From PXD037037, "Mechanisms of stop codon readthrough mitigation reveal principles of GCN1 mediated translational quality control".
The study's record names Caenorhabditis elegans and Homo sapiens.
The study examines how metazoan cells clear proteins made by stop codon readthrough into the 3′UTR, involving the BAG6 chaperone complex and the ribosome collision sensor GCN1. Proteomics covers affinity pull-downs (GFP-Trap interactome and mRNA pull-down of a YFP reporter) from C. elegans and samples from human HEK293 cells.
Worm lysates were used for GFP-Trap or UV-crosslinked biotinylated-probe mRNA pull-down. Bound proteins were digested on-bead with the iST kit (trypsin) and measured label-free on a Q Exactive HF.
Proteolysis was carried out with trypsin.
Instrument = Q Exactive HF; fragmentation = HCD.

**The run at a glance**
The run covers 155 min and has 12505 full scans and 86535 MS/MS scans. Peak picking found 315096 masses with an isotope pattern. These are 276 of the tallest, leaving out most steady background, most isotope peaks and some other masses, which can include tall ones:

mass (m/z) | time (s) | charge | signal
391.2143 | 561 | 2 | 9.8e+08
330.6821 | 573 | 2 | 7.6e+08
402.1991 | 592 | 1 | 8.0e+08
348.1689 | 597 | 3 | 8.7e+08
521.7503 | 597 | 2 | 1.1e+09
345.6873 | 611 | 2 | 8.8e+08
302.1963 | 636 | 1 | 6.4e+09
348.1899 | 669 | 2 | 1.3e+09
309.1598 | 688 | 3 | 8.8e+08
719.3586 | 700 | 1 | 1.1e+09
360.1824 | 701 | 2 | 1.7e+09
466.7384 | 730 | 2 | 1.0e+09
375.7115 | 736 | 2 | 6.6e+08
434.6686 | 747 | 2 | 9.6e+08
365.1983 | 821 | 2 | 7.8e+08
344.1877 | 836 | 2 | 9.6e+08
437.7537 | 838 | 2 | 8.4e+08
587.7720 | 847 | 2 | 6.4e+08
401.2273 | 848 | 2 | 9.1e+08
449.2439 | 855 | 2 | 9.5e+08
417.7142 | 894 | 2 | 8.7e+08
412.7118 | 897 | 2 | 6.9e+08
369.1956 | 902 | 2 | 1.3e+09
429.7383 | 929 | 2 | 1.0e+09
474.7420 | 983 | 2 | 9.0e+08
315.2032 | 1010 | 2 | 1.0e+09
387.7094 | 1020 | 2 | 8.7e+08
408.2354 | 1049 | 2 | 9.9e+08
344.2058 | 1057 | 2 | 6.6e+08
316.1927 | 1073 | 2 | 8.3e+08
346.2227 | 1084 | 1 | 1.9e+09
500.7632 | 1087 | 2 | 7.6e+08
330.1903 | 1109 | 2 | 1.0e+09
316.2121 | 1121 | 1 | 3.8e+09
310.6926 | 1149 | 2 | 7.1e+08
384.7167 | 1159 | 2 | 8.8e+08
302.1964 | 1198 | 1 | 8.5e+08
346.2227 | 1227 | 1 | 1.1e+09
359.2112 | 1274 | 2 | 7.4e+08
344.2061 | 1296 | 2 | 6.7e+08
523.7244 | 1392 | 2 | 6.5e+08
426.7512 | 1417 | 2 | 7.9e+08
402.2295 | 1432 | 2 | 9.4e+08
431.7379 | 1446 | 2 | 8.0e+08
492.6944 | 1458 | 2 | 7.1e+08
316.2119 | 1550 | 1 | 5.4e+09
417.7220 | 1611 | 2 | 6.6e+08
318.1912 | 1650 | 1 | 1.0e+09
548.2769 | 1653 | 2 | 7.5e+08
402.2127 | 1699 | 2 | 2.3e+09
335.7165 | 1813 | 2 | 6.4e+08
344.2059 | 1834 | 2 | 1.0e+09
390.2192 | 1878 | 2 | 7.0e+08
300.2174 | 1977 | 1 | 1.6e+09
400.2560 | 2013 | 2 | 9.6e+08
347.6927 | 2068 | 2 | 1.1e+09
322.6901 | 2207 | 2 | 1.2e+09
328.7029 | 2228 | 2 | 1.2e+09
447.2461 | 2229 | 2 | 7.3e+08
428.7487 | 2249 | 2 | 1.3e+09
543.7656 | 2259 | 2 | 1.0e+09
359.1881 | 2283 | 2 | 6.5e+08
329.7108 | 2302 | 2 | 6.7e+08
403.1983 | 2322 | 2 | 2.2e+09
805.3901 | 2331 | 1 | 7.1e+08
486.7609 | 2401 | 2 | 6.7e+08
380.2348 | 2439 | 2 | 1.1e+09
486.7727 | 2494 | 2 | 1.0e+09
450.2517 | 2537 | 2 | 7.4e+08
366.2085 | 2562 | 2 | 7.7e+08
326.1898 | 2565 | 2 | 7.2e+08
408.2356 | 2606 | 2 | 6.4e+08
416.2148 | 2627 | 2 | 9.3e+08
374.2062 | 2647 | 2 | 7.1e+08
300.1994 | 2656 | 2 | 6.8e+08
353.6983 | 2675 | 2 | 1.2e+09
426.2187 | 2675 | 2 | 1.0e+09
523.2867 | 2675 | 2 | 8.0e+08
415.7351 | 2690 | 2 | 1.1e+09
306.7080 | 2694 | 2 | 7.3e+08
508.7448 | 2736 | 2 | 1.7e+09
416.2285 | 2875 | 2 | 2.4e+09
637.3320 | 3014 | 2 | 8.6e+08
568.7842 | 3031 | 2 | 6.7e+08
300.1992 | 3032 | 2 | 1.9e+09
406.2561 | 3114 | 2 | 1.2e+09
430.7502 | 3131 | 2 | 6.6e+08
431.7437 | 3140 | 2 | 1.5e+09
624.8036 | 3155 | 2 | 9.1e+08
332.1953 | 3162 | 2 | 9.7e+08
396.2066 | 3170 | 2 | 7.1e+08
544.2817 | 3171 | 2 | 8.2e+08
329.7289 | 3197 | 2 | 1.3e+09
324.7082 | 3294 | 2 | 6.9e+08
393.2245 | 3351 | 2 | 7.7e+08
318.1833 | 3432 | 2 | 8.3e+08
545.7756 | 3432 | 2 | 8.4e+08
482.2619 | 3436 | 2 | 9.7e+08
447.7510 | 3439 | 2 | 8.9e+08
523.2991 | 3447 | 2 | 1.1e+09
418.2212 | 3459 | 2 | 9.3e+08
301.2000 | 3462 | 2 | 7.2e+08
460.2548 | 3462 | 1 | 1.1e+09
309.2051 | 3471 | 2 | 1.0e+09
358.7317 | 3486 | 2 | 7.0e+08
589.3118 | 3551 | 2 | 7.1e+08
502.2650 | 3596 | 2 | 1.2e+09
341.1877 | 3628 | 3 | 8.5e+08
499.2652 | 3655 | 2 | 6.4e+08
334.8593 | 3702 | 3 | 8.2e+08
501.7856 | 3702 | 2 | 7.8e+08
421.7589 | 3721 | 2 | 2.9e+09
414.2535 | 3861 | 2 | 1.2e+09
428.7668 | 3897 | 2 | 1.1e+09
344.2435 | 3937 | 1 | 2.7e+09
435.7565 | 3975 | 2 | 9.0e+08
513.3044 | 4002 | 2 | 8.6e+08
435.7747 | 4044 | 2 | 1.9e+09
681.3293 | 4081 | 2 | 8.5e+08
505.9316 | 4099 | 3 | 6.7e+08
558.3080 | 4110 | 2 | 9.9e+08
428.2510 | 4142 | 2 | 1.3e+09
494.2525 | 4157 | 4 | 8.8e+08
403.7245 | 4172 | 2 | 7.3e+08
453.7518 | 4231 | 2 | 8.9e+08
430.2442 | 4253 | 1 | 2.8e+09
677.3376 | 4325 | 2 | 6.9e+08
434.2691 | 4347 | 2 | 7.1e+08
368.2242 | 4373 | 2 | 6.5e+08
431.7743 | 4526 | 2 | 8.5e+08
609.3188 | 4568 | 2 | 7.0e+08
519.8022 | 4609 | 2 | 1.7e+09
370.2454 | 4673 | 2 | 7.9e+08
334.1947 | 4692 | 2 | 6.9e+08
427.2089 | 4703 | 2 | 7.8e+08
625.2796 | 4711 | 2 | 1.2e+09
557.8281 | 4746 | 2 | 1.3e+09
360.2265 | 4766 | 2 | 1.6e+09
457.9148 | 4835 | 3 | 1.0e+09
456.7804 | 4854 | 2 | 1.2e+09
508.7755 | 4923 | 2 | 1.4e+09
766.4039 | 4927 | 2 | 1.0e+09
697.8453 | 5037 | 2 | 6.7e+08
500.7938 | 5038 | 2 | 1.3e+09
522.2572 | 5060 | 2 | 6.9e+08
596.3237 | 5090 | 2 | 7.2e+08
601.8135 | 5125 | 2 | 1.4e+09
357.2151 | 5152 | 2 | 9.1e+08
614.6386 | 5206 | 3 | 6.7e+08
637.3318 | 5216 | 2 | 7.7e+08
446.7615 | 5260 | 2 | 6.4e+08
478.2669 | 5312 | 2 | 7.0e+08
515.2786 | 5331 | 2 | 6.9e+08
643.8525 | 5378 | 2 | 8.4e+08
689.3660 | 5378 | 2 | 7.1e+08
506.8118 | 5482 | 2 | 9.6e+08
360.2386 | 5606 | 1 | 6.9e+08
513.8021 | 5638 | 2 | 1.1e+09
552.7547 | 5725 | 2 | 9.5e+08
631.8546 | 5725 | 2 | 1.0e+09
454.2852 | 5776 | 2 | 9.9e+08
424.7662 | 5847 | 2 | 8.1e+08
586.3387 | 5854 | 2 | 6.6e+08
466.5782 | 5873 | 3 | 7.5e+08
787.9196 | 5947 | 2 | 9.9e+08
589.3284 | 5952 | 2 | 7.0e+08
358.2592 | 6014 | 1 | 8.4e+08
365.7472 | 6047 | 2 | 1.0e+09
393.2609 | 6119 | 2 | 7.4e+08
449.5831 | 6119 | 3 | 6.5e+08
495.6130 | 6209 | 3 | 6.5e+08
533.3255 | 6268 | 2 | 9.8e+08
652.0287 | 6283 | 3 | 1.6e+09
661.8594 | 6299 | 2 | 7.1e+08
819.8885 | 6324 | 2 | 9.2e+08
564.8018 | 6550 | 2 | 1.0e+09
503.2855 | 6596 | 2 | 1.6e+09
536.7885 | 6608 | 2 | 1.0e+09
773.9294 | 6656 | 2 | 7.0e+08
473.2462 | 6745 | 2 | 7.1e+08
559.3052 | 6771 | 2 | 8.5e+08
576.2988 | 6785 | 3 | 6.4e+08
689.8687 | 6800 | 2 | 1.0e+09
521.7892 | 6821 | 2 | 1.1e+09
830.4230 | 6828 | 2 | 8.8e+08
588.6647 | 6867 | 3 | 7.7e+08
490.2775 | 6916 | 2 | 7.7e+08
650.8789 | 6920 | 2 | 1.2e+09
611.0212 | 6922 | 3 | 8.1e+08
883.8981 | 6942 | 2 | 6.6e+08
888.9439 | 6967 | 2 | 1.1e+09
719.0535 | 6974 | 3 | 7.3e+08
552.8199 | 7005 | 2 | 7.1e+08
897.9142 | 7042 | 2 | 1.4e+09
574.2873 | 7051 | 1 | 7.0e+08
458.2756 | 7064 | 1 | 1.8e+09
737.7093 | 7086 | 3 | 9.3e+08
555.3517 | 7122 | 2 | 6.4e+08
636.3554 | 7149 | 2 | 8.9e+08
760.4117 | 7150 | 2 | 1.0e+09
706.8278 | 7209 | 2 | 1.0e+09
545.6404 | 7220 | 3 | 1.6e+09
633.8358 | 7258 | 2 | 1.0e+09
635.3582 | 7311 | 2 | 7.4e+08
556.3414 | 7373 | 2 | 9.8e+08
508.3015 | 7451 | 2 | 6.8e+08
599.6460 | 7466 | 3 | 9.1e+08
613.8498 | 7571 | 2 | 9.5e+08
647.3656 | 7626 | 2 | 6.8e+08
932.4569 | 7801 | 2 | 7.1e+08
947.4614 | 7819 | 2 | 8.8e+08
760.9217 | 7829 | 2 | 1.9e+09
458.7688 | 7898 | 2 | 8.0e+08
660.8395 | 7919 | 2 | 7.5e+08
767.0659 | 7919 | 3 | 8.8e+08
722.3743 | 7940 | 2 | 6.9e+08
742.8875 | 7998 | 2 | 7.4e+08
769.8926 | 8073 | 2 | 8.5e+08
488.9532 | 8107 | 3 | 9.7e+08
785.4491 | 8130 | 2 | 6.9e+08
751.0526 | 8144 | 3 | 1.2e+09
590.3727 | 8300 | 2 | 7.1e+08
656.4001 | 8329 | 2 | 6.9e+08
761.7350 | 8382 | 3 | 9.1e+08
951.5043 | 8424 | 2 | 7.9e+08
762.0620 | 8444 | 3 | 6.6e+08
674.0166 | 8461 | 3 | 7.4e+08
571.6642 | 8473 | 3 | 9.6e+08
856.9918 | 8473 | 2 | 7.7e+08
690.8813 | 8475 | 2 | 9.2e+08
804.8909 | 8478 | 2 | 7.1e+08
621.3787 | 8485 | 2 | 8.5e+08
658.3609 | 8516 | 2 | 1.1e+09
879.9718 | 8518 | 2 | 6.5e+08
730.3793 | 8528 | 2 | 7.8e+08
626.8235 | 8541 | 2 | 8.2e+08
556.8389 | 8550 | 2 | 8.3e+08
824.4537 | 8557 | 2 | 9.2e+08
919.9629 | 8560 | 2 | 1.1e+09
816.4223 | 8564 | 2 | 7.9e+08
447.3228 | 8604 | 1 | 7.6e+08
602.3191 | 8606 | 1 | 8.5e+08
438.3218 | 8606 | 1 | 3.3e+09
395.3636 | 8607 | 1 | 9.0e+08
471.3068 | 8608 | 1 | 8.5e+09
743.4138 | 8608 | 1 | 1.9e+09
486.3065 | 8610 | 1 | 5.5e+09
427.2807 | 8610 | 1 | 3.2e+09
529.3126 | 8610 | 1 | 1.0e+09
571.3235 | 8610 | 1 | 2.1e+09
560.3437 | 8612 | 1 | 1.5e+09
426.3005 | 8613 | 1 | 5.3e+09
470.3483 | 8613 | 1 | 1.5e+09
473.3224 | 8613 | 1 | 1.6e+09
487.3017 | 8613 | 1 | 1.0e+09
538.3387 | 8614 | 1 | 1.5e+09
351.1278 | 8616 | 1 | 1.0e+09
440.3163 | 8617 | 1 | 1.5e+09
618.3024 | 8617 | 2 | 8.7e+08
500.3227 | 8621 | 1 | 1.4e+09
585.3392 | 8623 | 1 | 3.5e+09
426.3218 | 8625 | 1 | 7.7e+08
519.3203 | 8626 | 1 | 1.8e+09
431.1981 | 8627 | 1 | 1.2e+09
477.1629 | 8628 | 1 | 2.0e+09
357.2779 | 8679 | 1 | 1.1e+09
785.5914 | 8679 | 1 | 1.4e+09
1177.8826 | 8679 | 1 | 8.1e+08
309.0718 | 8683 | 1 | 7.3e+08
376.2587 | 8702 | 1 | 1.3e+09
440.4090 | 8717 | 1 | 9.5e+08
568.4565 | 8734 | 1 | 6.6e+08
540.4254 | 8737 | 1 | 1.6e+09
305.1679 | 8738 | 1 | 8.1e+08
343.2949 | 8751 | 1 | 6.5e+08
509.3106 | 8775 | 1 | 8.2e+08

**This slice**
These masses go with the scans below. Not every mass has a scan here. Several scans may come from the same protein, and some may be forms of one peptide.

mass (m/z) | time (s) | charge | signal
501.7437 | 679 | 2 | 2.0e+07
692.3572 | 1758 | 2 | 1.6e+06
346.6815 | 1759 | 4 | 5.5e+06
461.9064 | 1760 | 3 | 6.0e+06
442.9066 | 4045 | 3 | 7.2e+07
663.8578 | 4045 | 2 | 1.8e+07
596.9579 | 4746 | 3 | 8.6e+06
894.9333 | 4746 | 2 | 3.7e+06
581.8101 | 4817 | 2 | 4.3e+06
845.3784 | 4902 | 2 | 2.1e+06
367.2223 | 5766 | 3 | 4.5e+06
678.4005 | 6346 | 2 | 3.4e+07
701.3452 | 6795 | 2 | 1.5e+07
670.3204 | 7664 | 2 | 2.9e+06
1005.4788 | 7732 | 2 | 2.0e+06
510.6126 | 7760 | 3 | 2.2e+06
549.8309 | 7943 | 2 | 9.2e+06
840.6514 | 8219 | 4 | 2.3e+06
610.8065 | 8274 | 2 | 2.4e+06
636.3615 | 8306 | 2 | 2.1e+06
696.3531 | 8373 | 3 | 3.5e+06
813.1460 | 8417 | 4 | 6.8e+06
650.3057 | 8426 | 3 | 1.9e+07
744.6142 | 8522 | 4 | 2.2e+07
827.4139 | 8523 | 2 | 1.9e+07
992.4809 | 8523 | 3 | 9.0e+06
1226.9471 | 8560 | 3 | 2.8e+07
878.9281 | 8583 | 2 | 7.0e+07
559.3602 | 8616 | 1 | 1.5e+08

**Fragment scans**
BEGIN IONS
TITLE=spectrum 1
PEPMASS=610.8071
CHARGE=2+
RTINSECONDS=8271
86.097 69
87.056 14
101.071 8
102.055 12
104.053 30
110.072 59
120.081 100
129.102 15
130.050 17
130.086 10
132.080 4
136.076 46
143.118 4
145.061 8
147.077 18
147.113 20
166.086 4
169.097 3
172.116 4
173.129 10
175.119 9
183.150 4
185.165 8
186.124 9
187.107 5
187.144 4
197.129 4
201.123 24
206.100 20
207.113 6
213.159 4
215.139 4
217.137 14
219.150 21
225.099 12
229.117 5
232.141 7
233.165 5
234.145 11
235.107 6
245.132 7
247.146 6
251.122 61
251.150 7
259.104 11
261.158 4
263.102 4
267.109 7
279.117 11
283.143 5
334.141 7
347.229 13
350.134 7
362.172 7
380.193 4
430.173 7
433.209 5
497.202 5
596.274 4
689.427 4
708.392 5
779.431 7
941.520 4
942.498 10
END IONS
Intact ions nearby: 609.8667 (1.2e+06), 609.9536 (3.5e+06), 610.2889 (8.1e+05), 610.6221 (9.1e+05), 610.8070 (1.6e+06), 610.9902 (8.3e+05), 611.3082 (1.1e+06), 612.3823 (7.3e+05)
Labelled peaks: 86.097 is immonium L/I | 104.053 is immonium M | 120.081 is immonium F | 129.102 is y1-H2O+ | 130.086 is y1-NH3+ | 136.076 is immonium Y | 147.113 is y1+ | 173.129 is int LS-CO | 185.165 is int VL-CO | 201.123 is int LS | 207.113 is int YA-CO | 213.159 is int VL | 219.150 is int FV-CO | 234.145 is y2+ | 235.107 is int YA | 247.146 is int FV | 251.122 is a2+ | 263.102 is int DF | 279.117 is b2+ | 334.141 is int ADF | 347.229 is y3+ | 350.134 is int YAD | 362.172 is int DFV | 433.209 is int ADFV | 497.202 is int FYAD | 708.392 is y6+ | 779.431 is y7+ | 942.498 is y8+
Interpretation: MFYADFVLSK (confidence 99%)
Source protein: Rad21_Rec8 domain-containing protein (coh-1, A0A131MBD0)

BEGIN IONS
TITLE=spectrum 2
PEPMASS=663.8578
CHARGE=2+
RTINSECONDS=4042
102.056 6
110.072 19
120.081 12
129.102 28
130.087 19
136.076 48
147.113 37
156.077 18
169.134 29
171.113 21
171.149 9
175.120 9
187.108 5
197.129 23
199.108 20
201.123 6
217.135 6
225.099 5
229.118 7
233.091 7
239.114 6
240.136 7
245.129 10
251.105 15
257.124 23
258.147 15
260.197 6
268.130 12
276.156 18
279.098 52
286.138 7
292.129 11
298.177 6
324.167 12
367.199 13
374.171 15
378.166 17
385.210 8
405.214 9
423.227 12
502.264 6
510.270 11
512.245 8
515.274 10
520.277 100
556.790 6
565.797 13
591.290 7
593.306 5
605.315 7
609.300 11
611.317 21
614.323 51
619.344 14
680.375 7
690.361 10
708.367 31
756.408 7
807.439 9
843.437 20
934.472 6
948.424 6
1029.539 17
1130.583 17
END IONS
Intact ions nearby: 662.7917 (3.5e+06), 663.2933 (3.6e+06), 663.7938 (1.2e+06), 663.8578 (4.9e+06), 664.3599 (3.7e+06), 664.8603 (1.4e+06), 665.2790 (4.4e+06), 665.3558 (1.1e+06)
Labelled peaks: 102.056 is immonium E | 110.072 is immonium H | 120.081 is immonium F | 129.102 is y1-H2O+ | 130.087 is y1-NH3+ | 147.113 is y1+ | 169.134 is a2+ | 171.113 is int PT-CO | 187.108 is int SV | 197.129 is b2+ | 199.108 is int PT | 217.135 is int PF-CO | 225.099 is int SH | 245.129 is int PF | 258.147 is y2-H2O+ | 268.130 is int PTS-H2O | 276.156 is y2+ | 286.138 is int PTS | 298.177 is b3+ | 324.167 is int VSH | 367.199 is b4-H2O+ | 374.171 is int PFE | 385.210 is b4+ | 405.214 is y3-H2O+ | 423.227 is y3+ | 502.264 is y4-H2O+ | 515.274 is y9++ | 520.277 is y4+ | 556.790 is y10-H2O++ | 565.797 is y10++ | 605.315 is y11-H2O++ | 609.300 is int PTSVSH | 614.323 is y11++ | 619.344 is y5+ | 680.375 is a7+ | 690.361 is b7-H2O+ | 708.367 is b7+ | 756.408 is y6+ | 807.439 is b8+ | 843.437 is y7+ | 1029.539 is y9+ | 1130.583 is y10+
Interpretation: VPTSVSHVPFEK (confidence 99%)
Source protein: E1 ubiquitin-activating enzyme (uba-1, Q27481)

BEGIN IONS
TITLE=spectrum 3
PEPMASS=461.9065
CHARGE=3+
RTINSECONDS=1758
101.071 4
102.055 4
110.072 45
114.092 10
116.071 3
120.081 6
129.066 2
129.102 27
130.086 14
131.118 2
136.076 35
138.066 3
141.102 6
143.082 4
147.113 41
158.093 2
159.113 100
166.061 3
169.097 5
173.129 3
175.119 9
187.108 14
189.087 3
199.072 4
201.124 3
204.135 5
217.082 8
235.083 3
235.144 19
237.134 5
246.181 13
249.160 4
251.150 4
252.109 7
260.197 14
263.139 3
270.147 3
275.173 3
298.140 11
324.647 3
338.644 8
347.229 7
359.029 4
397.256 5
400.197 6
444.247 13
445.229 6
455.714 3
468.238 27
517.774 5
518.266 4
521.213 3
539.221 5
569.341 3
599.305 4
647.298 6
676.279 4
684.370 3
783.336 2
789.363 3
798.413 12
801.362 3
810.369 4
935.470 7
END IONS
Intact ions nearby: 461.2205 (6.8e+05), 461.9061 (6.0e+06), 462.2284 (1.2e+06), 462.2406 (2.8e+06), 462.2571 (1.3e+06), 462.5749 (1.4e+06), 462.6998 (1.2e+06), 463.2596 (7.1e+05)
Labelled peaks: 110.072 is immonium H | 129.102 is y1-H2O+ | 130.086 is y1-NH3+ | 136.076 is immonium Y | 147.113 is y1+ | 159.113 is a2+ | 169.097 is b2-H2O+ | 187.108 is b2+ | 235.144 is int VY-CO | 237.134 is int VH | 251.150 is int HL | 252.109 is int HN | 260.197 is y2+ | 263.139 is int VY | 397.256 is y3+ | 400.197 is int YVH | 468.238 is y8++ | 517.774 is y9++ | 569.341 is y5+ | 599.305 is y10++ | 684.370 is y6+ | 798.413 is y7+ | 935.470 is y8+
Interpretation: SVYVHNDATHLK (confidence 99%)
Source protein: DUF3456 domain-containing protein (CELE_F01F1.15, Q95QN1)

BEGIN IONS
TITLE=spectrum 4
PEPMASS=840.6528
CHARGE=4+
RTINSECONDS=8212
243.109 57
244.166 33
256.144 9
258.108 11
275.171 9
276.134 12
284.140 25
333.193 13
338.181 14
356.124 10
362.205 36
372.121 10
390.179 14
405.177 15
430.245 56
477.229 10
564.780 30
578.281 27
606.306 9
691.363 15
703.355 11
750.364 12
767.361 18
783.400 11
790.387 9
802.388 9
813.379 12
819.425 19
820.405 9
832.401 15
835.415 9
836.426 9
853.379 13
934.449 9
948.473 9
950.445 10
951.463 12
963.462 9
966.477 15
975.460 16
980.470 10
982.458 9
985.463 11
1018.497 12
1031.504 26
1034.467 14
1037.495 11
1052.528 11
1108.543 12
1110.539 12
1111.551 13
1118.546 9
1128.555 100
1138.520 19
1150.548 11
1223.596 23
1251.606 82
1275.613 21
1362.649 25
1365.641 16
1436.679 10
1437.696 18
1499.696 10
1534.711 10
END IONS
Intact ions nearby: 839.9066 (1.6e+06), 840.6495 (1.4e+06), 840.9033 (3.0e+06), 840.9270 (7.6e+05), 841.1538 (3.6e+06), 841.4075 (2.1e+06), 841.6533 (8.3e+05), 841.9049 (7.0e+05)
Labelled peaks: 243.109 is b2+ | 258.108 is int QE | 275.171 is y3+ | 276.134 is int QF | 338.181 is int LHS | 362.205 is y4+ | 390.179 is b3+ | 405.177 is int FQE | 477.229 is y5+ | 564.780 is y11++ | 578.281 is y6+ | 691.363 is y7+ | 750.364 is y14++ | 767.361 is y21+++ | 802.388 is y8-NH3+ | 819.425 is y8+ | 934.449 is y9+ | 1031.504 is y10+ | 1034.467 is b17-NH3++ | 1110.539 is y11-H2O+ | 1111.551 is y11-H2O+ isotope | 1128.555 is y11+ | 1150.548 is y21++ | 1275.613 is y12+ | 1362.649 is y13+ | 1499.696 is y14+ | 1534.711 is b26-NH3++
Interpretation: NQFQELYHNNIAQM(ox)LHSFPPDQLTDSGAK (confidence 99%)
Source protein: E1 ubiquitin-activating enzyme (uba-1, Q27481)

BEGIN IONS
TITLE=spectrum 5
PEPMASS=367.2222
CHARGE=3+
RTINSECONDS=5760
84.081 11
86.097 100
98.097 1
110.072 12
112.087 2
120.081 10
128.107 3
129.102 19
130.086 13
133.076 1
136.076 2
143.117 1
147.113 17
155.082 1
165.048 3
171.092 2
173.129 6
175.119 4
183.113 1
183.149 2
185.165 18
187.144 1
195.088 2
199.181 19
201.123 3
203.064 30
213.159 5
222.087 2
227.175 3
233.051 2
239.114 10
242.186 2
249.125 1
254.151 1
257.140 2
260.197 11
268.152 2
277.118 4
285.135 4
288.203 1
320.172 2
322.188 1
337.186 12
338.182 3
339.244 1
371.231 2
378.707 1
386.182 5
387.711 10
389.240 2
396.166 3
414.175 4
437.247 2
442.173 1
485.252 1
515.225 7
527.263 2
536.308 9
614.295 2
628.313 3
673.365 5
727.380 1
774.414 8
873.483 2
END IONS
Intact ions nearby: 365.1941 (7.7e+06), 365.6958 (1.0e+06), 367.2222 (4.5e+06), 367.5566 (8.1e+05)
Labelled peaks: 84.081 is immonium K-NH3 | 86.097 is immonium L/I | 110.072 is immonium H | 120.081 is immonium F | 129.102 is y1-H2O+ | 130.086 is y1-NH3+ | 147.113 is y1+ | 173.129 is int VT-CO | 183.113 is int VT-H2O | 185.165 is int LV-CO | 199.181 is a2+ | 201.123 is int VT | 213.159 is int LV | 227.175 is b2+ | 239.114 is int TH | 242.186 is y2-H2O+ | 249.125 is int FE-CO | 257.140 is int HF-CO | 260.197 is y2+ | 277.118 is int FE | 285.135 is int HF | 320.172 is int VTH-H2O | 337.186 is y5++ | 338.182 is int VTH | 371.231 is y3-H2O+ | 378.707 is y6-H2O++ | 386.182 is int THF | 387.711 is y6++ | 389.240 is y3+ | 396.166 is int HFE-H2O | 414.175 is int HFE | 437.247 is y7++ | 485.252 is int VTHF | 515.225 is int THFE | 527.263 is int HFEL | 536.308 is y4+ | 673.365 is y5+ | 774.414 is y6+ | 873.483 is y7+
Interpretation: LLVTHFELK (confidence 99%)
Source protein: DUF3456 domain-containing protein (CELE_F01F1.15, Q95QN1)

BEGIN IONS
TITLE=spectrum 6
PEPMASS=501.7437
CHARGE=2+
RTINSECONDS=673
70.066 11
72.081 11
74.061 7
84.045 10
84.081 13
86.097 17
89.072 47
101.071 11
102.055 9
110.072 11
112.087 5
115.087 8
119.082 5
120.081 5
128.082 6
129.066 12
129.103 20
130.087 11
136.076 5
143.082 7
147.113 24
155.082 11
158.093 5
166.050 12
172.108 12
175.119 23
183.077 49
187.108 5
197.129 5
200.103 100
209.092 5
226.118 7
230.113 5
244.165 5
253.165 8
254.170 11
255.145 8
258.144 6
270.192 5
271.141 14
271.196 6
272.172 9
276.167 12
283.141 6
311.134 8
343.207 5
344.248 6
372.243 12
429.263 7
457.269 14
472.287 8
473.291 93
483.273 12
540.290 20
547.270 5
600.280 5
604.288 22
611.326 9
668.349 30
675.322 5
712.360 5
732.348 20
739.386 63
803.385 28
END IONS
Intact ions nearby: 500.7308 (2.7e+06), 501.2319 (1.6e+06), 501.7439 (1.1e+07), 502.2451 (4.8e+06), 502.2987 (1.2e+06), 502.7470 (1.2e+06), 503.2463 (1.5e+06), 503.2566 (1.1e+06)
Labelled peaks: 70.066 is immonium P | 84.045 is immonium Q-NH3 | 101.071 is immonium Q | 112.087 is immonium R-NH3 | 158.093 is y1-NH3+ | 172.108 is a2+ | 175.119 is y1+ | 183.077 is b2-NH3+ | 200.103 is b2+ | 255.145 is y2-NH3+ | 271.141 is b3+ | 272.172 is y2+ | 311.134 is b4-NH3+ | 343.207 is y3+ | 540.290 is y6-CH4SO+ | 547.270 is y5+ | 604.288 is y6+ | 611.326 is y7-CH4SO+ | 668.349 is y8-CH4SO+ | 675.322 is y7+ | 732.348 is y8+ | 739.386 is y9-CH4SO+ | 803.385 is y9+
Interpretation: AQAGAGGM(ox)APR (confidence 99%)
Source protein: Mitochondrial import receptor subunit TOM20 homolog (tomm-20, Q19766)

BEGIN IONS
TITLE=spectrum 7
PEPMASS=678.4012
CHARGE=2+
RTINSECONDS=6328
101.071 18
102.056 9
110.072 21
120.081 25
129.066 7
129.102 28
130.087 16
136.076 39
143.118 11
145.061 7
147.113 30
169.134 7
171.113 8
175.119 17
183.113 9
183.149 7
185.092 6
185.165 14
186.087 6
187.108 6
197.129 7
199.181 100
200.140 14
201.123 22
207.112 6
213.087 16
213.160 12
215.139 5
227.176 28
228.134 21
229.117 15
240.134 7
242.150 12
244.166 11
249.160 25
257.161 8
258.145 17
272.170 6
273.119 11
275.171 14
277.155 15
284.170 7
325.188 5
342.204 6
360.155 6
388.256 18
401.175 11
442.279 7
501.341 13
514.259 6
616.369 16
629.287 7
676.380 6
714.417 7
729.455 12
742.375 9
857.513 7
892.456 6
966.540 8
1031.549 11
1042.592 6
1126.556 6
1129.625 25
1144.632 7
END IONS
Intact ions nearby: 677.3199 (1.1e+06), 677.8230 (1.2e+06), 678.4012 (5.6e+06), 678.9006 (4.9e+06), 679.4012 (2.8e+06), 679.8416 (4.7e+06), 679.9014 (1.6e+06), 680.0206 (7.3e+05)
Labelled peaks: 101.071 is immonium Q | 129.102 is y1-H2O+ | 130.087 is y1-NH3+ | 147.113 is y1+ | 199.181 is a2+ | 227.176 is b2+ | 257.161 is y2-H2O+ | 258.145 is y2-NH3+ | 273.119 is int SGQ | 275.171 is y2+ | 342.204 is int IDI | 388.256 is y3+ | 501.341 is y4+ | 616.369 is y5+ | 729.455 is y6+ | 857.513 is y7+ | 1042.592 is y9+ | 1129.625 is y10+
Interpretation: LISGQQIDILQK (confidence 99%)
Source protein: E1 ubiquitin-activating enzyme (uba-1, Q27481)

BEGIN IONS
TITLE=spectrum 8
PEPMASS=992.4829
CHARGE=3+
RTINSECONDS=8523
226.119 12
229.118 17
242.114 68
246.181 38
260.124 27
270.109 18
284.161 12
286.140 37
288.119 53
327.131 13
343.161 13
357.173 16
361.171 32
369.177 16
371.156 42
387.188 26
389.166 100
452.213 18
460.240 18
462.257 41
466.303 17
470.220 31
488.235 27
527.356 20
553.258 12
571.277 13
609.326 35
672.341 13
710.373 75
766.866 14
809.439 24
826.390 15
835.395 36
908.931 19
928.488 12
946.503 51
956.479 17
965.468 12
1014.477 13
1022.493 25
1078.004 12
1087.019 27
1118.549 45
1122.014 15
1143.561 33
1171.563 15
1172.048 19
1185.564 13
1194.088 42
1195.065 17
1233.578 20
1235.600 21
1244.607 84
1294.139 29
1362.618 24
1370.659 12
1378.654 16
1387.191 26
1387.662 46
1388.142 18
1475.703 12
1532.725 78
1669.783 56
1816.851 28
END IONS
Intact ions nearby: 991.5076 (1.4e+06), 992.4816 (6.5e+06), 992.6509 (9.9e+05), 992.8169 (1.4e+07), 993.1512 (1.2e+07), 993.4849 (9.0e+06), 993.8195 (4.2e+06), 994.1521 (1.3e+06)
Labelled peaks: 229.118 is int EV | 242.114 is b3-H2O+ | 246.181 is y2+ | 260.124 is b3+ | 270.109 is int TGE-H2O | 286.140 is int GEV | 288.119 is int TGE | 361.171 is a4+ | 371.156 is b4-H2O+ | 387.188 is int TGEV | 389.166 is b4+ | 460.240 is a5+ | 462.257 is y4+ | 470.220 is b5-H2O+ | 488.235 is b5+ | 571.277 is b6-H2O+ | 609.326 is y5+ | 710.373 is y6+ | 766.866 is y14++ | 809.439 is y7+ | 826.390 is y15-H2O++ | 835.395 is y15++ | 908.931 is y16++ | 928.488 is y8-H2O+ | 946.503 is y8+ | 965.468 is y17++ | 1022.493 is y18++ | 1078.004 is y19-H2O++ | 1087.019 is y19++ | 1118.549 is y10+ | 1143.561 is y20++ | 1185.564 is y21-NH3++ | 1194.088 is y21++ | 1233.578 is y11+ | 1235.600 is y22-H2O++ | 1244.607 is y22++ | 1294.139 is y23++ | 1362.618 is y12+ | 1378.654 is y25-NH3++ | 1475.703 is y13+ | 1532.725 is y14+ | 1669.783 is y15+ | 1816.851 is y16+
Interpretation: TTGEVTTLENLFHGLEDGDHVTFSEVK (confidence 99%)
Source protein: E1 ubiquitin-activating enzyme (uba-1, Q27481)

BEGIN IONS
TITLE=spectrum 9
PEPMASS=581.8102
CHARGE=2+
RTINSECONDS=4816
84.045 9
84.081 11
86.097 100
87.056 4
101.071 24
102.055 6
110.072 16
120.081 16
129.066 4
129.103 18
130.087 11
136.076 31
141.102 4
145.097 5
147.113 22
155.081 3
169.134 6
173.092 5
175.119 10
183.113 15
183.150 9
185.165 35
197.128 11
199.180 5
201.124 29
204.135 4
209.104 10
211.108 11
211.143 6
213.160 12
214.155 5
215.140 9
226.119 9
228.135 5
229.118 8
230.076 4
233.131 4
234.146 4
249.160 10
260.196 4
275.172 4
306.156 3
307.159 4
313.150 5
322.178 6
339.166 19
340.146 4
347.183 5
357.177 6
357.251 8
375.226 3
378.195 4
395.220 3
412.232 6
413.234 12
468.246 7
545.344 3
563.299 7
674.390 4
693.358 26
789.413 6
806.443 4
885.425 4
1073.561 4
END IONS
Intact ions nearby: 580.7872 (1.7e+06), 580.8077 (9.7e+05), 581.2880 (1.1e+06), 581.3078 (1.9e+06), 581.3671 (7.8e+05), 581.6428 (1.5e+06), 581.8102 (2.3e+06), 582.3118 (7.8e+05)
Labelled peaks: 84.045 is immonium E-H2O | 84.081 is immonium K-NH3 | 86.097 is immonium L/I | 101.071 is immonium Q | 102.055 is a1+ | 120.081 is immonium F | 129.103 is y1-H2O+ | 130.087 is y1-NH3+ | 147.113 is y1+ | 183.150 is int LP-CO | 201.124 is a2+ | 211.108 is b2-H2O+ | 211.143 is int LP | 226.119 is int PQ | 228.135 is int VQ | 229.118 is b2+ | 234.146 is y2+ | 313.150 is int PQS | 339.166 is b3-H2O+ | 347.183 is y6++ | 357.177 is b3+ | 468.246 is y4+ | 693.358 is y6+ | 789.413 is y7-NH3+ | 806.443 is y7+
Interpretation: EVQLPQSFSK (confidence 99%)
Source protein: Conserved oligomeric Golgi complex subunit 1 (cogc-1, G5EE66)

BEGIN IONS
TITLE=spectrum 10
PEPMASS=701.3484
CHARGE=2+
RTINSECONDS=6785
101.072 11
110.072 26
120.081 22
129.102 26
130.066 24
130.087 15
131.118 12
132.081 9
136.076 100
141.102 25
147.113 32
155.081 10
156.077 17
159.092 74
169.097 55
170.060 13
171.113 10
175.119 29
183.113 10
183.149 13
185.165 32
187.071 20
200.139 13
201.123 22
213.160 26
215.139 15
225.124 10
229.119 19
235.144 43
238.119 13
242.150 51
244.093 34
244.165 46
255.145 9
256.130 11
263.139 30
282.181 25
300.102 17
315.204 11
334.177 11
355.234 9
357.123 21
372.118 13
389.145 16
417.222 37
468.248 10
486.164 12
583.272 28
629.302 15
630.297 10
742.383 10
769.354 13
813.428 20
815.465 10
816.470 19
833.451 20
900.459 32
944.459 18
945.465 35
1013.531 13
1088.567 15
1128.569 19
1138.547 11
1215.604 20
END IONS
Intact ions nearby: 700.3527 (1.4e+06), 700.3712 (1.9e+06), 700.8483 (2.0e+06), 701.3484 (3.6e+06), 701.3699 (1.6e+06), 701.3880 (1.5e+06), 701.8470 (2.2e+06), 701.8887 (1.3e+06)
Labelled peaks: 101.072 is immonium Q | 136.076 is immonium Y | 159.092 is immonium W | 175.119 is y1+ | 389.145 is b3+ | 742.383 is y5+ | 813.428 is y6+ | 900.459 is y7+ | 1128.569 is y9+ | 1215.604 is y10+
Interpretation: WSDLSAQYYLR (confidence 99%)
Source protein: E1 ubiquitin-activating enzyme (uba-1, Q27481)

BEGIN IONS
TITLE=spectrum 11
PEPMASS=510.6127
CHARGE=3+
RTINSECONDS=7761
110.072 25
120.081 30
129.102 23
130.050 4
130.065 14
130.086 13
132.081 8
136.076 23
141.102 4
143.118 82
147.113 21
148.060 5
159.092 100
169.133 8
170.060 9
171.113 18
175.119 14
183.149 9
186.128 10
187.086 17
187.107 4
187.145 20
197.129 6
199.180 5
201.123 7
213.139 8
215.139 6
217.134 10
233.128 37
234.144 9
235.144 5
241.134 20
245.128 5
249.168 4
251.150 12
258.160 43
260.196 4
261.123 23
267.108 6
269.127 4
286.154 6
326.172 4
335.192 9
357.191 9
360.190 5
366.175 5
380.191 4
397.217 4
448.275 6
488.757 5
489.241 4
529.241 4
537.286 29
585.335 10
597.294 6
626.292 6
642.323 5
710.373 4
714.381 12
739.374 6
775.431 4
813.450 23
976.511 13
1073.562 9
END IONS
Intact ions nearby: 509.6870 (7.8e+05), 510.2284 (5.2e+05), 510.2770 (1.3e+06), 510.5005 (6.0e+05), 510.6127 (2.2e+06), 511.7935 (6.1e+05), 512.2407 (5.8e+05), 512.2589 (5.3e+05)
Labelled peaks: 110.072 is immonium H | 129.102 is y1-H2O+ | 130.086 is y1-NH3+ | 136.076 is immonium Y | 143.118 is a2+ | 147.113 is y1+ | 159.092 is y3-H2O++ | 169.133 is int VP-CO | 171.113 is b2+ | 187.145 is int LT-CO | 197.129 is int VP | 215.139 is int LT | 233.128 is int PY-CO | 234.144 is y2+ | 251.150 is int HL | 258.160 is int WV-CO | 261.123 is int PY | 267.108 is int EH | 286.154 is int WV | 335.192 is y3+ | 357.191 is b3+ | 360.190 is int VPY | 366.175 is int VEH | 380.191 is int EHL | 448.275 is y4+ | 488.757 is y8++ | 529.241 is int YVEH | 537.286 is y9++ | 585.335 is y5+ | 626.292 is int PYVEH | 714.381 is y6+ | 739.374 is int PYVEHL | 813.450 is y7+ | 976.511 is y8+ | 1073.562 is y9+
Interpretation: GLWVPYVEHLTSK at M+1 (confidence 99%)
Source protein: Monensin-resistant homolog 2 (mon-2, Q19338)

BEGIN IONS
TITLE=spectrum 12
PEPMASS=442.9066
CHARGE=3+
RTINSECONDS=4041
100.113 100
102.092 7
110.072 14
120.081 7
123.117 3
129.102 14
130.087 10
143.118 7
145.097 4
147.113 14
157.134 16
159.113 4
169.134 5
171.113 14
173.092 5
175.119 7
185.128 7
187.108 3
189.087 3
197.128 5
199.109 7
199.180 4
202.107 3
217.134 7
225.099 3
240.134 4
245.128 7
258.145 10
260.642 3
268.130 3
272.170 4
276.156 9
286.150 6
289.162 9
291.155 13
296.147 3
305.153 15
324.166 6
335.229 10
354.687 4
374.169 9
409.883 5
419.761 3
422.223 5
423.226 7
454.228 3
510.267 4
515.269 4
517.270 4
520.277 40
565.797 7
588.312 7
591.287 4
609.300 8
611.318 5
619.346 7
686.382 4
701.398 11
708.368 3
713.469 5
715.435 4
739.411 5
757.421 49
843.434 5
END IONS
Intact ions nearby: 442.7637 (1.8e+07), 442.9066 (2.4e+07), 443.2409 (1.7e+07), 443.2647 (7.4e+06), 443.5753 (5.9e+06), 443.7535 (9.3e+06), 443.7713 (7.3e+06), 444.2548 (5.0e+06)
Same neutral mass as scan 2, at another charge and at about the same time. Recurring here: that scan's y1+, y2+, y3+, y4+, y5+, y7+, y9++ and y10++.
Labelled peaks: 110.072 is immonium H | 120.081 is immonium F | 129.102 is y1-H2O+ | 130.087 is y1-NH3+ | 147.113 is y1+ | 169.134 is a2+ | 197.128 is b2+ | 258.145 is y2-H2O+ | 260.642 is y4++ | 276.156 is y2+ | 324.166 is int VSH | 354.687 is b7++ | 374.169 is int PFE | 409.883 is y11+++ | 422.223 is y7++ | 423.226 is y3+ | 515.269 is y9++ | 520.277 is y4+ | 565.797 is y10++ | 609.300 is int PTSVSH | 619.346 is y5+ | 708.368 is b7+ | 843.434 is y7+
Interpretation: VPTSVSHVPFEK (confidence 99%)
Source protein: E1 ubiquitin-activating enzyme (uba-1, Q27481)

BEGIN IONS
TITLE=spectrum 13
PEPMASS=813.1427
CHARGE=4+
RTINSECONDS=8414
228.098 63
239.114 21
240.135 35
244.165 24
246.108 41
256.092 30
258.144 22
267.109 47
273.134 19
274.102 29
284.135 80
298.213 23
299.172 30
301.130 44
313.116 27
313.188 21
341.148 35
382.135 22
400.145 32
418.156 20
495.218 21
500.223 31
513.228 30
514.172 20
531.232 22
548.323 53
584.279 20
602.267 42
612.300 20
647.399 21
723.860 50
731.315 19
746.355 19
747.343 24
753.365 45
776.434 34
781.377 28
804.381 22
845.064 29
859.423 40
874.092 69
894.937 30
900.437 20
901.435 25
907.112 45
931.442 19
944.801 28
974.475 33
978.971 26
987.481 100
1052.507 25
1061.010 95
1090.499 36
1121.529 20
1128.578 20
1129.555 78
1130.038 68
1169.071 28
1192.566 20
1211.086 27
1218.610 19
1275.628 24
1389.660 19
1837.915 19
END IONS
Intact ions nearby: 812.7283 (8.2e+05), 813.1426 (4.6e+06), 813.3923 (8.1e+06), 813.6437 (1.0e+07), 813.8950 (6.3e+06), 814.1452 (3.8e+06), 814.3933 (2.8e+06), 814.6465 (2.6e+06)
Labelled peaks: none made
Interpretation: unassigned

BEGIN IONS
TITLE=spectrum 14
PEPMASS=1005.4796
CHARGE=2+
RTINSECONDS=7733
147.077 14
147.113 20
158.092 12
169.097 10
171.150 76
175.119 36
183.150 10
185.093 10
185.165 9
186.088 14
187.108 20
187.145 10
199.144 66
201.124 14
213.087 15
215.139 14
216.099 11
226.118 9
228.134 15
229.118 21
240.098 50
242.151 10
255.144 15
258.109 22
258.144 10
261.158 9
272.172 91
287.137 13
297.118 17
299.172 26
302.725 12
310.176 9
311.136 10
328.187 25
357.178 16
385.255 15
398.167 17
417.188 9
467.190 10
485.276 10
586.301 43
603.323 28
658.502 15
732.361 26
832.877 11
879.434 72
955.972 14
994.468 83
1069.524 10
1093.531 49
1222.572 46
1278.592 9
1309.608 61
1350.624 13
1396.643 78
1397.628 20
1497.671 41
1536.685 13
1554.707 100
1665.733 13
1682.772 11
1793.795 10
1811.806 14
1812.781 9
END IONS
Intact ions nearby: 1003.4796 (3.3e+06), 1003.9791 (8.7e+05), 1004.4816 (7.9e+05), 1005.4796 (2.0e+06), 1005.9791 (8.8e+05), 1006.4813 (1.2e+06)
Labelled peaks: 158.092 is y1-NH3+ | 171.150 is a2+ | 175.119 is y1+ | 186.088 is int QG | 199.144 is b2+ | 201.124 is int VE-CO | 229.118 is int VE | 240.098 is int EQ-H2O | 255.144 is y2-NH3+ | 258.109 is int EQ | 272.172 is y2+ | 287.137 is int QGT | 310.176 is b3-H2O+ | 328.187 is b3+ | 357.178 is int VEQ | 385.255 is y3+ | 586.301 is y4-NH3+ | 603.323 is y4+ | 732.361 is y5+ | 832.877 is y14-H2O++ | 879.434 is y6+ | 994.468 is y7+ | 1093.531 is y8+ | 1222.572 is y9+ | 1278.592 is b12+ | 1309.608 is y10+ | 1396.643 is y11+ | 1497.671 is y12+ | 1536.685 is y13-H2O+ | 1554.707 is y13+ | 1665.733 is y14-NH3+ | 1682.772 is y14+ | 1793.795 is y15-H2O+ | 1811.806 is y15+
Interpretation: VVEQGTSSEVDFEW(diox)IPR (confidence 90%)
Source protein: Translocon-associated protein subunit alpha (trap-1, Q95XT5)

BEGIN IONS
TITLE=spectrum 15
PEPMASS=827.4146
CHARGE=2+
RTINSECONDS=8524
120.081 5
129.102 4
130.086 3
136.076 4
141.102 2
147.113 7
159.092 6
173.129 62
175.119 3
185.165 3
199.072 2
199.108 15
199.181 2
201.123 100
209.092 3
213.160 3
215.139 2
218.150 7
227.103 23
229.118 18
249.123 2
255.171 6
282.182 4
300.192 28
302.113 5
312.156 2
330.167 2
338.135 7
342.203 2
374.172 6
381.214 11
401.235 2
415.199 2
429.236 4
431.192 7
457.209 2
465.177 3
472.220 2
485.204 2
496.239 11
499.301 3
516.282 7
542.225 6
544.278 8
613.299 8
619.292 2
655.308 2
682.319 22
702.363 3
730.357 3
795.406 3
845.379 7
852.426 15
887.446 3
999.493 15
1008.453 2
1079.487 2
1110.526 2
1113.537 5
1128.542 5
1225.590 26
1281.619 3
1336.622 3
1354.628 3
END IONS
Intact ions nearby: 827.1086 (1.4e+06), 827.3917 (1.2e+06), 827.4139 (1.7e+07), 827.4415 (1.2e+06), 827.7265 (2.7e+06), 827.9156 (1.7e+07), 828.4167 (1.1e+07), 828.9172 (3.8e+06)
Labelled peaks: 120.081 is immonium F | 129.102 is y1-H2O+ | 130.086 is y1-NH3+ | 136.076 is immonium Y | 147.113 is y1+ | 159.092 is immonium W | 173.129 is a2+ | 185.165 is int LV-CO | 199.108 is int EP-CO | 201.123 is b2+ | 209.092 is int EP-H2O | 213.160 is int LV | 218.150 is y2+ | 227.103 is int EP | 229.118 is int VE | 282.182 is b3-H2O+ | 300.192 is b3+ | 302.113 is int WD | 342.203 is int LVE | 374.172 is int PEF | 381.214 is y3+ | 415.199 is int IWD | 429.236 is b4+ | 431.192 is int PEFG | 465.177 is int WDY | 472.220 is int GIWD | 496.239 is y4+ | 544.278 is int PEFGI | 613.299 is y10++ | 682.319 is y5+ | 730.357 is int PEFGIW | 795.406 is y6+ | 852.426 is y7+ | 999.493 is y8+ | 1110.526 is y9-H2O+ | 1128.542 is y9+ | 1225.590 is y10+ | 1336.622 is y11-H2O+ | 1354.628 is y11+
Interpretation: SLVEPEFGIWDYAK (confidence 99%)
Source protein: E1 ubiquitin-activating enzyme (uba-1, Q27481)

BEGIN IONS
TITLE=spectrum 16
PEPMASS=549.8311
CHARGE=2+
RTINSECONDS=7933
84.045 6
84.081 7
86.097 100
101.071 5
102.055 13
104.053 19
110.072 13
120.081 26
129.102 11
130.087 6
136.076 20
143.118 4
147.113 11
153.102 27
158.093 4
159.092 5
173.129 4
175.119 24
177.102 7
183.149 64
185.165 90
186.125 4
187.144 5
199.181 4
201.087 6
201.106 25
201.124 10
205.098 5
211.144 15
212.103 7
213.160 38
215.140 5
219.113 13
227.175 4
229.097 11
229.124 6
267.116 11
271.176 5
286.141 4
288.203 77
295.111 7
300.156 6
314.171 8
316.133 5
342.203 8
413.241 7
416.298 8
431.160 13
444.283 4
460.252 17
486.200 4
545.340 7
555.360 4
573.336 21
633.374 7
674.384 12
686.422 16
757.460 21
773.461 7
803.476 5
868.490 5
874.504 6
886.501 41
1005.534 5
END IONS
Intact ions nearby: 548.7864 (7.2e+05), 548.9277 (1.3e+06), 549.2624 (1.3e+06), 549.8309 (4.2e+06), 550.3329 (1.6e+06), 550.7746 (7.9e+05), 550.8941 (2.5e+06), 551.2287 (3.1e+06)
Labelled peaks: 84.045 is immonium E-H2O | 86.097 is immonium L/I | 102.055 is immonium E | 158.093 is y1-NH3+ | 175.119 is y1+ | 185.165 is a2+ | 199.181 is int LL-CO | 201.087 is int EA | 213.160 is b2+ | 227.175 is int LL | 271.176 is y2-NH3+ | 286.141 is int LGD | 288.203 is y2+ | 300.156 is int VEA | 314.171 is int EAL | 342.203 is b3+ | 413.241 is b4+ | 460.252 is y4+ | 573.336 is y5+ | 686.422 is y6+ | 757.460 is y7+ | 868.490 is y8-H2O+ | 886.501 is y8+
Interpretation: LVEALLGDLR (confidence 99%)
Source protein: Monensin-resistant homolog 2 (mon-2, Q19338)

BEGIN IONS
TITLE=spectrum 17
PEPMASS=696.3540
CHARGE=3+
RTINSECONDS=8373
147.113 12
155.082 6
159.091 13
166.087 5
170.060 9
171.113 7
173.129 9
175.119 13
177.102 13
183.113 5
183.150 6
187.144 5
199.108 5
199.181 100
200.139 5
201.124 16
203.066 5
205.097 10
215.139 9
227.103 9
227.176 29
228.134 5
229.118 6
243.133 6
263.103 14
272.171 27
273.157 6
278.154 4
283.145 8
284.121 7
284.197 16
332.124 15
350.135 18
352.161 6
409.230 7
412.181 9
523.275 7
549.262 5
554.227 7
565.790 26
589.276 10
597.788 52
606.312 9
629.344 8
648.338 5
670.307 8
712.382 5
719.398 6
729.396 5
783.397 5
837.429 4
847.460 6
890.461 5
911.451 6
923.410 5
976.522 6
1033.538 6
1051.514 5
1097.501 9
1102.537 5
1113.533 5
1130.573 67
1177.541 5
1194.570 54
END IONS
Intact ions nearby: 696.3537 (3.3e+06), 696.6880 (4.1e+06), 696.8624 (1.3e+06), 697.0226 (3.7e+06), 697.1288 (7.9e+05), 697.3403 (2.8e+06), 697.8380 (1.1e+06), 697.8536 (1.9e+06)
Labelled peaks: 155.082 is int PG | 171.113 is int IG | 173.129 is int SI-CO | 175.119 is y1+ | 177.102 is int GF-CO | 183.113 is int SI-H2O | 199.181 is a2+ | 201.124 is int SI | 203.066 is int DS | 205.097 is int GF | 227.176 is b2+ | 263.103 is int FD | 272.171 is y2+ | 284.197 is b3+ | 332.124 is int FDS-H2O | 350.135 is int FDS | 409.230 is y3+ | 412.181 is int PGEQ | 523.275 is y4+ | 549.262 is y9++ | 565.790 is y10-CH4SO++ | 589.276 is y10-NH3++ | 597.788 is y10++ | 606.312 is y5-CH4SO+ | 670.307 is y5+ | 719.398 is y6-CH4SO+ | 783.397 is y6+ | 911.451 is y7+ | 1130.573 is y10-CH4SO+ | 1177.541 is y10-NH3+ | 1194.570 is y10+
Interpretation: LIGFFDSIPGEQIM(ox)NHPR (confidence 99%)
Source protein: Chitobiosyldiphosphodolichol beta-mannosyltransferase (algn-1, Q22797)

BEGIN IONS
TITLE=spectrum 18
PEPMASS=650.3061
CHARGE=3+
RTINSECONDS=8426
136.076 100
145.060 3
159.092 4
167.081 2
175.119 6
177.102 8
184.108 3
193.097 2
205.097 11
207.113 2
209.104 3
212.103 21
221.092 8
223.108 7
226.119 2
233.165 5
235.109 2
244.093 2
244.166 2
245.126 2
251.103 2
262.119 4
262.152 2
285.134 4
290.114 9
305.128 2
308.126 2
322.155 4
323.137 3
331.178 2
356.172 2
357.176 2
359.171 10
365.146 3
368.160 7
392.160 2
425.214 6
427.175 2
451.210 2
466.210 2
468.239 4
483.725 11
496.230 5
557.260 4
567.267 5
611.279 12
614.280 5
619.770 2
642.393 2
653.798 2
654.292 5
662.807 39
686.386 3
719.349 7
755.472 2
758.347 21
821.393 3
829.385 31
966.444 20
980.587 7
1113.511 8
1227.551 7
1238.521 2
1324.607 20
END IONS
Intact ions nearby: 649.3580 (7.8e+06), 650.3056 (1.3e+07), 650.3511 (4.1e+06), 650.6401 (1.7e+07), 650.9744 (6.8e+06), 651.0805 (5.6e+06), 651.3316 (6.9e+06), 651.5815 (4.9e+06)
Labelled peaks: none made
Interpretation: unidentified

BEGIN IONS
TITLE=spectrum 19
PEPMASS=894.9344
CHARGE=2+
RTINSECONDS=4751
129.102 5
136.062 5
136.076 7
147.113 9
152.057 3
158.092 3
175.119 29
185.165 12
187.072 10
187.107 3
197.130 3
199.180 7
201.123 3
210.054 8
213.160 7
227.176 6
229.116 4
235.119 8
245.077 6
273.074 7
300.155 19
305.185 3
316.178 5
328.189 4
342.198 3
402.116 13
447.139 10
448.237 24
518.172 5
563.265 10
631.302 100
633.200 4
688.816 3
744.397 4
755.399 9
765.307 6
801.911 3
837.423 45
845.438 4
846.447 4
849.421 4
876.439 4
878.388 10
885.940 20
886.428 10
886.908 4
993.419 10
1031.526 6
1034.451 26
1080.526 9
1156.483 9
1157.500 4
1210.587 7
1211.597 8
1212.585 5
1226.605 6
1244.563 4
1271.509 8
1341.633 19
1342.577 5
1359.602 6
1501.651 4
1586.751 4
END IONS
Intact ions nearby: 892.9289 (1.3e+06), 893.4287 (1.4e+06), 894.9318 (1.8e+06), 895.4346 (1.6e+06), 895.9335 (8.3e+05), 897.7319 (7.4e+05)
Labelled peaks: 158.092 is y1-NH3+ | 175.119 is y1+ | 187.072 is b2+ | 199.180 is int LI-CO | 227.176 is int LI | 245.077 is int ED | 300.155 is b3+ | 448.237 is y3+ | 563.265 is y4+ | 631.302 is y11++ | 688.816 is y12++ | 755.399 is b7+ | 801.911 is y14++ | 837.423 is y15++ | 885.940 is precursor-H2O++ | 886.428 is precursor-NH3++ | 1034.451 is y9+ | 1080.526 is b11-NH3+ | 1226.605 is b12+ | 1244.563 is y11-NH3+ | 1341.633 is b13+ | 1359.602 is y12-NH3+ | 1501.651 is b14+
Interpretation: DALIDARPSSAEDC(cam)IR (confidence 99%)
Source protein: E1 ubiquitin-activating enzyme (uba-1, Q27481)

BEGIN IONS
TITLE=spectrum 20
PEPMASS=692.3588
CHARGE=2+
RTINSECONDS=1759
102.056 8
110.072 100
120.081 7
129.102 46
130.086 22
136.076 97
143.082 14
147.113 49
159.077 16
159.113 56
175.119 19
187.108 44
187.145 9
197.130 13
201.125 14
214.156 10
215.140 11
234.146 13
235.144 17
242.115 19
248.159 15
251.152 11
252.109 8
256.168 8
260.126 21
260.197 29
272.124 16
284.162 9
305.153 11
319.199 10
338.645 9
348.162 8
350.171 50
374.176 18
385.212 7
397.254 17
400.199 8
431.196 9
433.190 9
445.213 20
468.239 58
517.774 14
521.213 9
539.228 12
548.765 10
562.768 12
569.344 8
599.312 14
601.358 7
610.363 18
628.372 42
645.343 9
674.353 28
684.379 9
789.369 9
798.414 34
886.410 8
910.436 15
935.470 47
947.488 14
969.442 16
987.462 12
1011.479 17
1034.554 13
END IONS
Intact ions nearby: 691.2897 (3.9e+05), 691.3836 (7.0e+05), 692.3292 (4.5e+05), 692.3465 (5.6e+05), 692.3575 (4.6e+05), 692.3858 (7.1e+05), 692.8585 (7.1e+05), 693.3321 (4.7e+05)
The same neutral mass as scan 3, at another charge and at about the same time. Recurring here: scan 3's y3+, y5+, y6+, y7+, y8+, y8++, y9++ and y10++.
Labelled peaks: 110.072 is immonium H | 129.102 is y1-H2O+ | 130.086 is y1-NH3+ | 136.076 is immonium Y | 147.113 is y1+ | 159.113 is a2+ | 187.108 is b2+ | 251.152 is int HL | 252.109 is int HN | 260.197 is y2+ | 350.171 is b3+ | 397.254 is y3+ | 400.199 is int YVH | 468.239 is y8++ | 517.774 is y9++ | 562.768 is b10++ | 569.344 is y5+ | 599.312 is y10++ | 684.379 is y6+ | 798.414 is y7+ | 886.410 is b8+ | 935.470 is y8+ | 969.442 is b9-H2O+ | 987.462 is b9+ | 1034.554 is y9+
Interpretation: SVYVHNDATHLK (confidence 99%)
Source protein: DUF3456 domain-containing protein (CELE_F01F1.15, Q95QN1)

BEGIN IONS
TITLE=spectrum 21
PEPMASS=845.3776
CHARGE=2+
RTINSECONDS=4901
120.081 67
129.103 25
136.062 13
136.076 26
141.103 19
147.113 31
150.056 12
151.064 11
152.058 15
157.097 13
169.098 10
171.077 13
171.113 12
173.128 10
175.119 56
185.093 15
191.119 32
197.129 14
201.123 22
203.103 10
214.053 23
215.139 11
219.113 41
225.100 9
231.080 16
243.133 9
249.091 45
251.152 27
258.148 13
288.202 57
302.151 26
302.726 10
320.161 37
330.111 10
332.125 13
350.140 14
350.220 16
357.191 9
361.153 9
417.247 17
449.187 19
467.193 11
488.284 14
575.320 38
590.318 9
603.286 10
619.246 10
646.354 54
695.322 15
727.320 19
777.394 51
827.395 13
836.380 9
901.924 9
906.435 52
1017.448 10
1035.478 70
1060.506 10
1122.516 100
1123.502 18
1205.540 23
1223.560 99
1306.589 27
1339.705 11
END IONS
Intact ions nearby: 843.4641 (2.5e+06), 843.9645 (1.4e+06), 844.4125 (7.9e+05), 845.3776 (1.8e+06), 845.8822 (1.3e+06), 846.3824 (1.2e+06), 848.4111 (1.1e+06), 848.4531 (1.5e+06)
Labelled peaks: 120.081 is immonium F | 175.119 is y1+ | 191.119 is a2+ | 215.139 is int EI-CO | 219.113 is b2+ | 231.080 is int TM(ox)-H2O | 243.133 is int EI | 249.091 is int TM(ox) | 288.202 is y2+ | 302.151 is b3-H2O+ | 320.161 is b3+ | 350.140 is int TM(ox)T | 361.153 is int MASA | 417.247 is y3+ | 449.187 is b4-H2O+ | 467.193 is b4+ | 488.284 is y4+ | 575.320 is y5+ | 603.286 is y11-H2O++ | 646.354 is y6+ | 727.320 is y13-H2O++ | 777.394 is y7+ | 836.380 is precursor-H2O++ | 906.435 is y8+ | 1035.478 is y9+ | 1122.516 is y10+ | 1205.540 is y11-H2O+ | 1223.560 is y11+ | 1306.589 is y12-CH4SO+
Interpretation: FATM(ox)TSEEMASAEIR (confidence 99%)
Source protein: Putative transcription elongation factor S-II (T24H10.1, P52652)

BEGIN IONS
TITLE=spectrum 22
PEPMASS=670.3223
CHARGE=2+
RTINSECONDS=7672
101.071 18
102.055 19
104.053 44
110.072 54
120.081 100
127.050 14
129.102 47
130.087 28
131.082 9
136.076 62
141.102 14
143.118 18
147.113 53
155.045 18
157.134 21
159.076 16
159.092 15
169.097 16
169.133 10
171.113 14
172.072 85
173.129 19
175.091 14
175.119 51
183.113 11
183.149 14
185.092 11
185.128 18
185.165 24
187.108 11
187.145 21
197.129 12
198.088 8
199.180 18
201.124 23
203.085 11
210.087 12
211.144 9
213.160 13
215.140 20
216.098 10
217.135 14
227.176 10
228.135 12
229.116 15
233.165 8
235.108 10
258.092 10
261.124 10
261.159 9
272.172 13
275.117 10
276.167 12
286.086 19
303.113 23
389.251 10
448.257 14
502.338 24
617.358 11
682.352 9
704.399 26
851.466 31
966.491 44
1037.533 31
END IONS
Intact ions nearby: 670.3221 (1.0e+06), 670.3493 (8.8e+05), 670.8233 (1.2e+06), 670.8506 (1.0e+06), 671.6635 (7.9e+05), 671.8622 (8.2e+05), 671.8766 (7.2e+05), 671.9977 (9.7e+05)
Labelled peaks: 104.053 is immonium M | 120.081 is immonium F | 155.045 is b2-NH3+ | 172.072 is b2+ | 175.119 is y1+ | 275.117 is a3+ | 276.167 is y2+ | 286.086 is b3-NH3+ | 303.113 is b3+ | 389.251 is y3+ | 502.338 is y4+ | 617.358 is y5+ | 704.399 is y6+ | 851.466 is y7+ | 966.491 is y8+ | 1037.533 is y9+
Interpretation: GNMADFSDILTR (confidence 99%)
Source protein: Rad21_Rec8 domain-containing protein (coh-1, A0A131MBD0)

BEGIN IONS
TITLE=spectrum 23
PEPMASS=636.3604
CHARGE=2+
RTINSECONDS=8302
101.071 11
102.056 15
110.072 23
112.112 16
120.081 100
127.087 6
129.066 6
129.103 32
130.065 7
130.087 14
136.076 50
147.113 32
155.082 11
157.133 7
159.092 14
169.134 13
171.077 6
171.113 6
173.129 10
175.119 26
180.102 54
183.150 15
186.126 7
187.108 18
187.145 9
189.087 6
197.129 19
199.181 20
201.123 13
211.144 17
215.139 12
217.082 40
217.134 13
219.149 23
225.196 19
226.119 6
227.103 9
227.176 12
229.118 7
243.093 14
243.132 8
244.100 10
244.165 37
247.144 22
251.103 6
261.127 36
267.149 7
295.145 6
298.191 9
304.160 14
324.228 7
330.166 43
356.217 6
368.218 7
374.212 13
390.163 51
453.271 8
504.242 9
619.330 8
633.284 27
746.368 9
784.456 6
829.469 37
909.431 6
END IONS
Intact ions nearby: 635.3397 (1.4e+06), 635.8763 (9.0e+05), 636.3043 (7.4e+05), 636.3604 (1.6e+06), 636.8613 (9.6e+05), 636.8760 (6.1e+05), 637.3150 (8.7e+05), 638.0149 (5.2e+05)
Labelled peaks: 102.056 is immonium E | 129.103 is y1-H2O+ | 130.087 is y1-NH3+ | 147.113 is y1+ | 189.087 is a2+ | 217.082 is b2+ | 330.166 is b3+ | 619.330 is y5+ | 829.469 is y7+
Interpretation: TDLIPLLETEK (confidence 99%)
Source protein: Zinc finger protein tra-4 (tra-4, Q20709)

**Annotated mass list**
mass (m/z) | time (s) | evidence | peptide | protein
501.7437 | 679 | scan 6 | AQAGAGGM(ox)APR | tomm-20
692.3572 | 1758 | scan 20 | SVYVHNDATHLK | DUF3456 domain-containing protein (Q95QN1)
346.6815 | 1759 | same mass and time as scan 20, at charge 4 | SVYVHNDATHLK | DUF3456 domain-containing protein (Q95QN1)
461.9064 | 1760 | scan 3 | SVYVHNDATHLK | DUF3456 domain-containing protein (Q95QN1)
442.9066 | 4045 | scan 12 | VPTSVSHVPFEK | uba-1
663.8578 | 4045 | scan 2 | VPTSVSHVPFEK | uba-1
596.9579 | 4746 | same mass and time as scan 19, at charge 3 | DALIDARPSSAEDC(cam)IR | uba-1
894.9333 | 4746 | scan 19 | DALIDARPSSAEDC(cam)IR | uba-1
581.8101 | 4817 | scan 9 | EVQLPQSFSK | cogc-1
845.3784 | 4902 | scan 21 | FATM(ox)TSEEMASAEIR | T24H10.1
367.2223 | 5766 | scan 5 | LLVTHFELK | DUF3456 domain-containing protein (Q95QN1)
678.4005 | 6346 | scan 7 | LISGQQIDILQK | uba-1
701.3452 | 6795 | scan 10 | WSDLSAQYYLR | uba-1
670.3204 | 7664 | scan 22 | GNMADFSDILTR | coh-1
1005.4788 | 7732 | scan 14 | VVEQGTSSEVDFEW(diox)IPR | trap-1
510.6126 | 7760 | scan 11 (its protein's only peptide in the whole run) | GLWVPYVEHLTSK at M+1 | mon-2 (rests on one peptide)
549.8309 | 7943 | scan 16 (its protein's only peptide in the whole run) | LVEALLGDLR | mon-2 (rests on one peptide)
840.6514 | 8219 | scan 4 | NQFQELYHNNIAQM(ox)LHSFPPDQLTDSGAK | uba-1
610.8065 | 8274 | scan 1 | MFYADFVLSK | coh-1
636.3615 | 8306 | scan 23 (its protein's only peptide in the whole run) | TDLIPLLETEK | tra-4 (rests on one peptide)
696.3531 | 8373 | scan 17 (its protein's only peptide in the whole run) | LIGFFDSIPGEQIM(ox)NHPR | algn-1 (rests on one peptide)
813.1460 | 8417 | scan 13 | unknown | -
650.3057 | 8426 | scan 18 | unknown | -
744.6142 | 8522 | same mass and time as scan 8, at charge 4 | TTGEVTTLENLFHGLEDGDHVTFSEVK | uba-1
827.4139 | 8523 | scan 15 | SLVEPEFGIWDYAK | uba-1
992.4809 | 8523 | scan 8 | TTGEVTTLENLFHGLEDGDHVTFSEVK | uba-1
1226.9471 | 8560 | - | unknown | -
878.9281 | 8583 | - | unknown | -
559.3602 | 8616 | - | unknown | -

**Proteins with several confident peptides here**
- Scans 1 and 22: 2 peptides of Rad21_Rec8 domain-containing protein (coh-1, A0A131MBD0). These scans cover residues 1-10 and 342-353 of its 597 residues.
- Scans 2, 4, 7, 8, 10, 12, 15 and 19: 7 peptides of E1 ubiquitin-activating enzyme (uba-1, Q27481). These scans cover residues 162-172, 280-306, 350-375, 729-740, 743-758 and 762-790 of its 1113 residues.
- Scans 3, 5 and 20: 2 peptides of DUF3456 domain-containing protein (CELE_F01F1.15, Q95QN1). These scans cover residues 31-39 and 102-113 of its 193 residues.
- Scans 11 and 16: 2 peptides of Monensin-resistant homolog 2 (mon-2, Q19338). These scans cover residues 11-20 and 444-456 of its 1646 residues.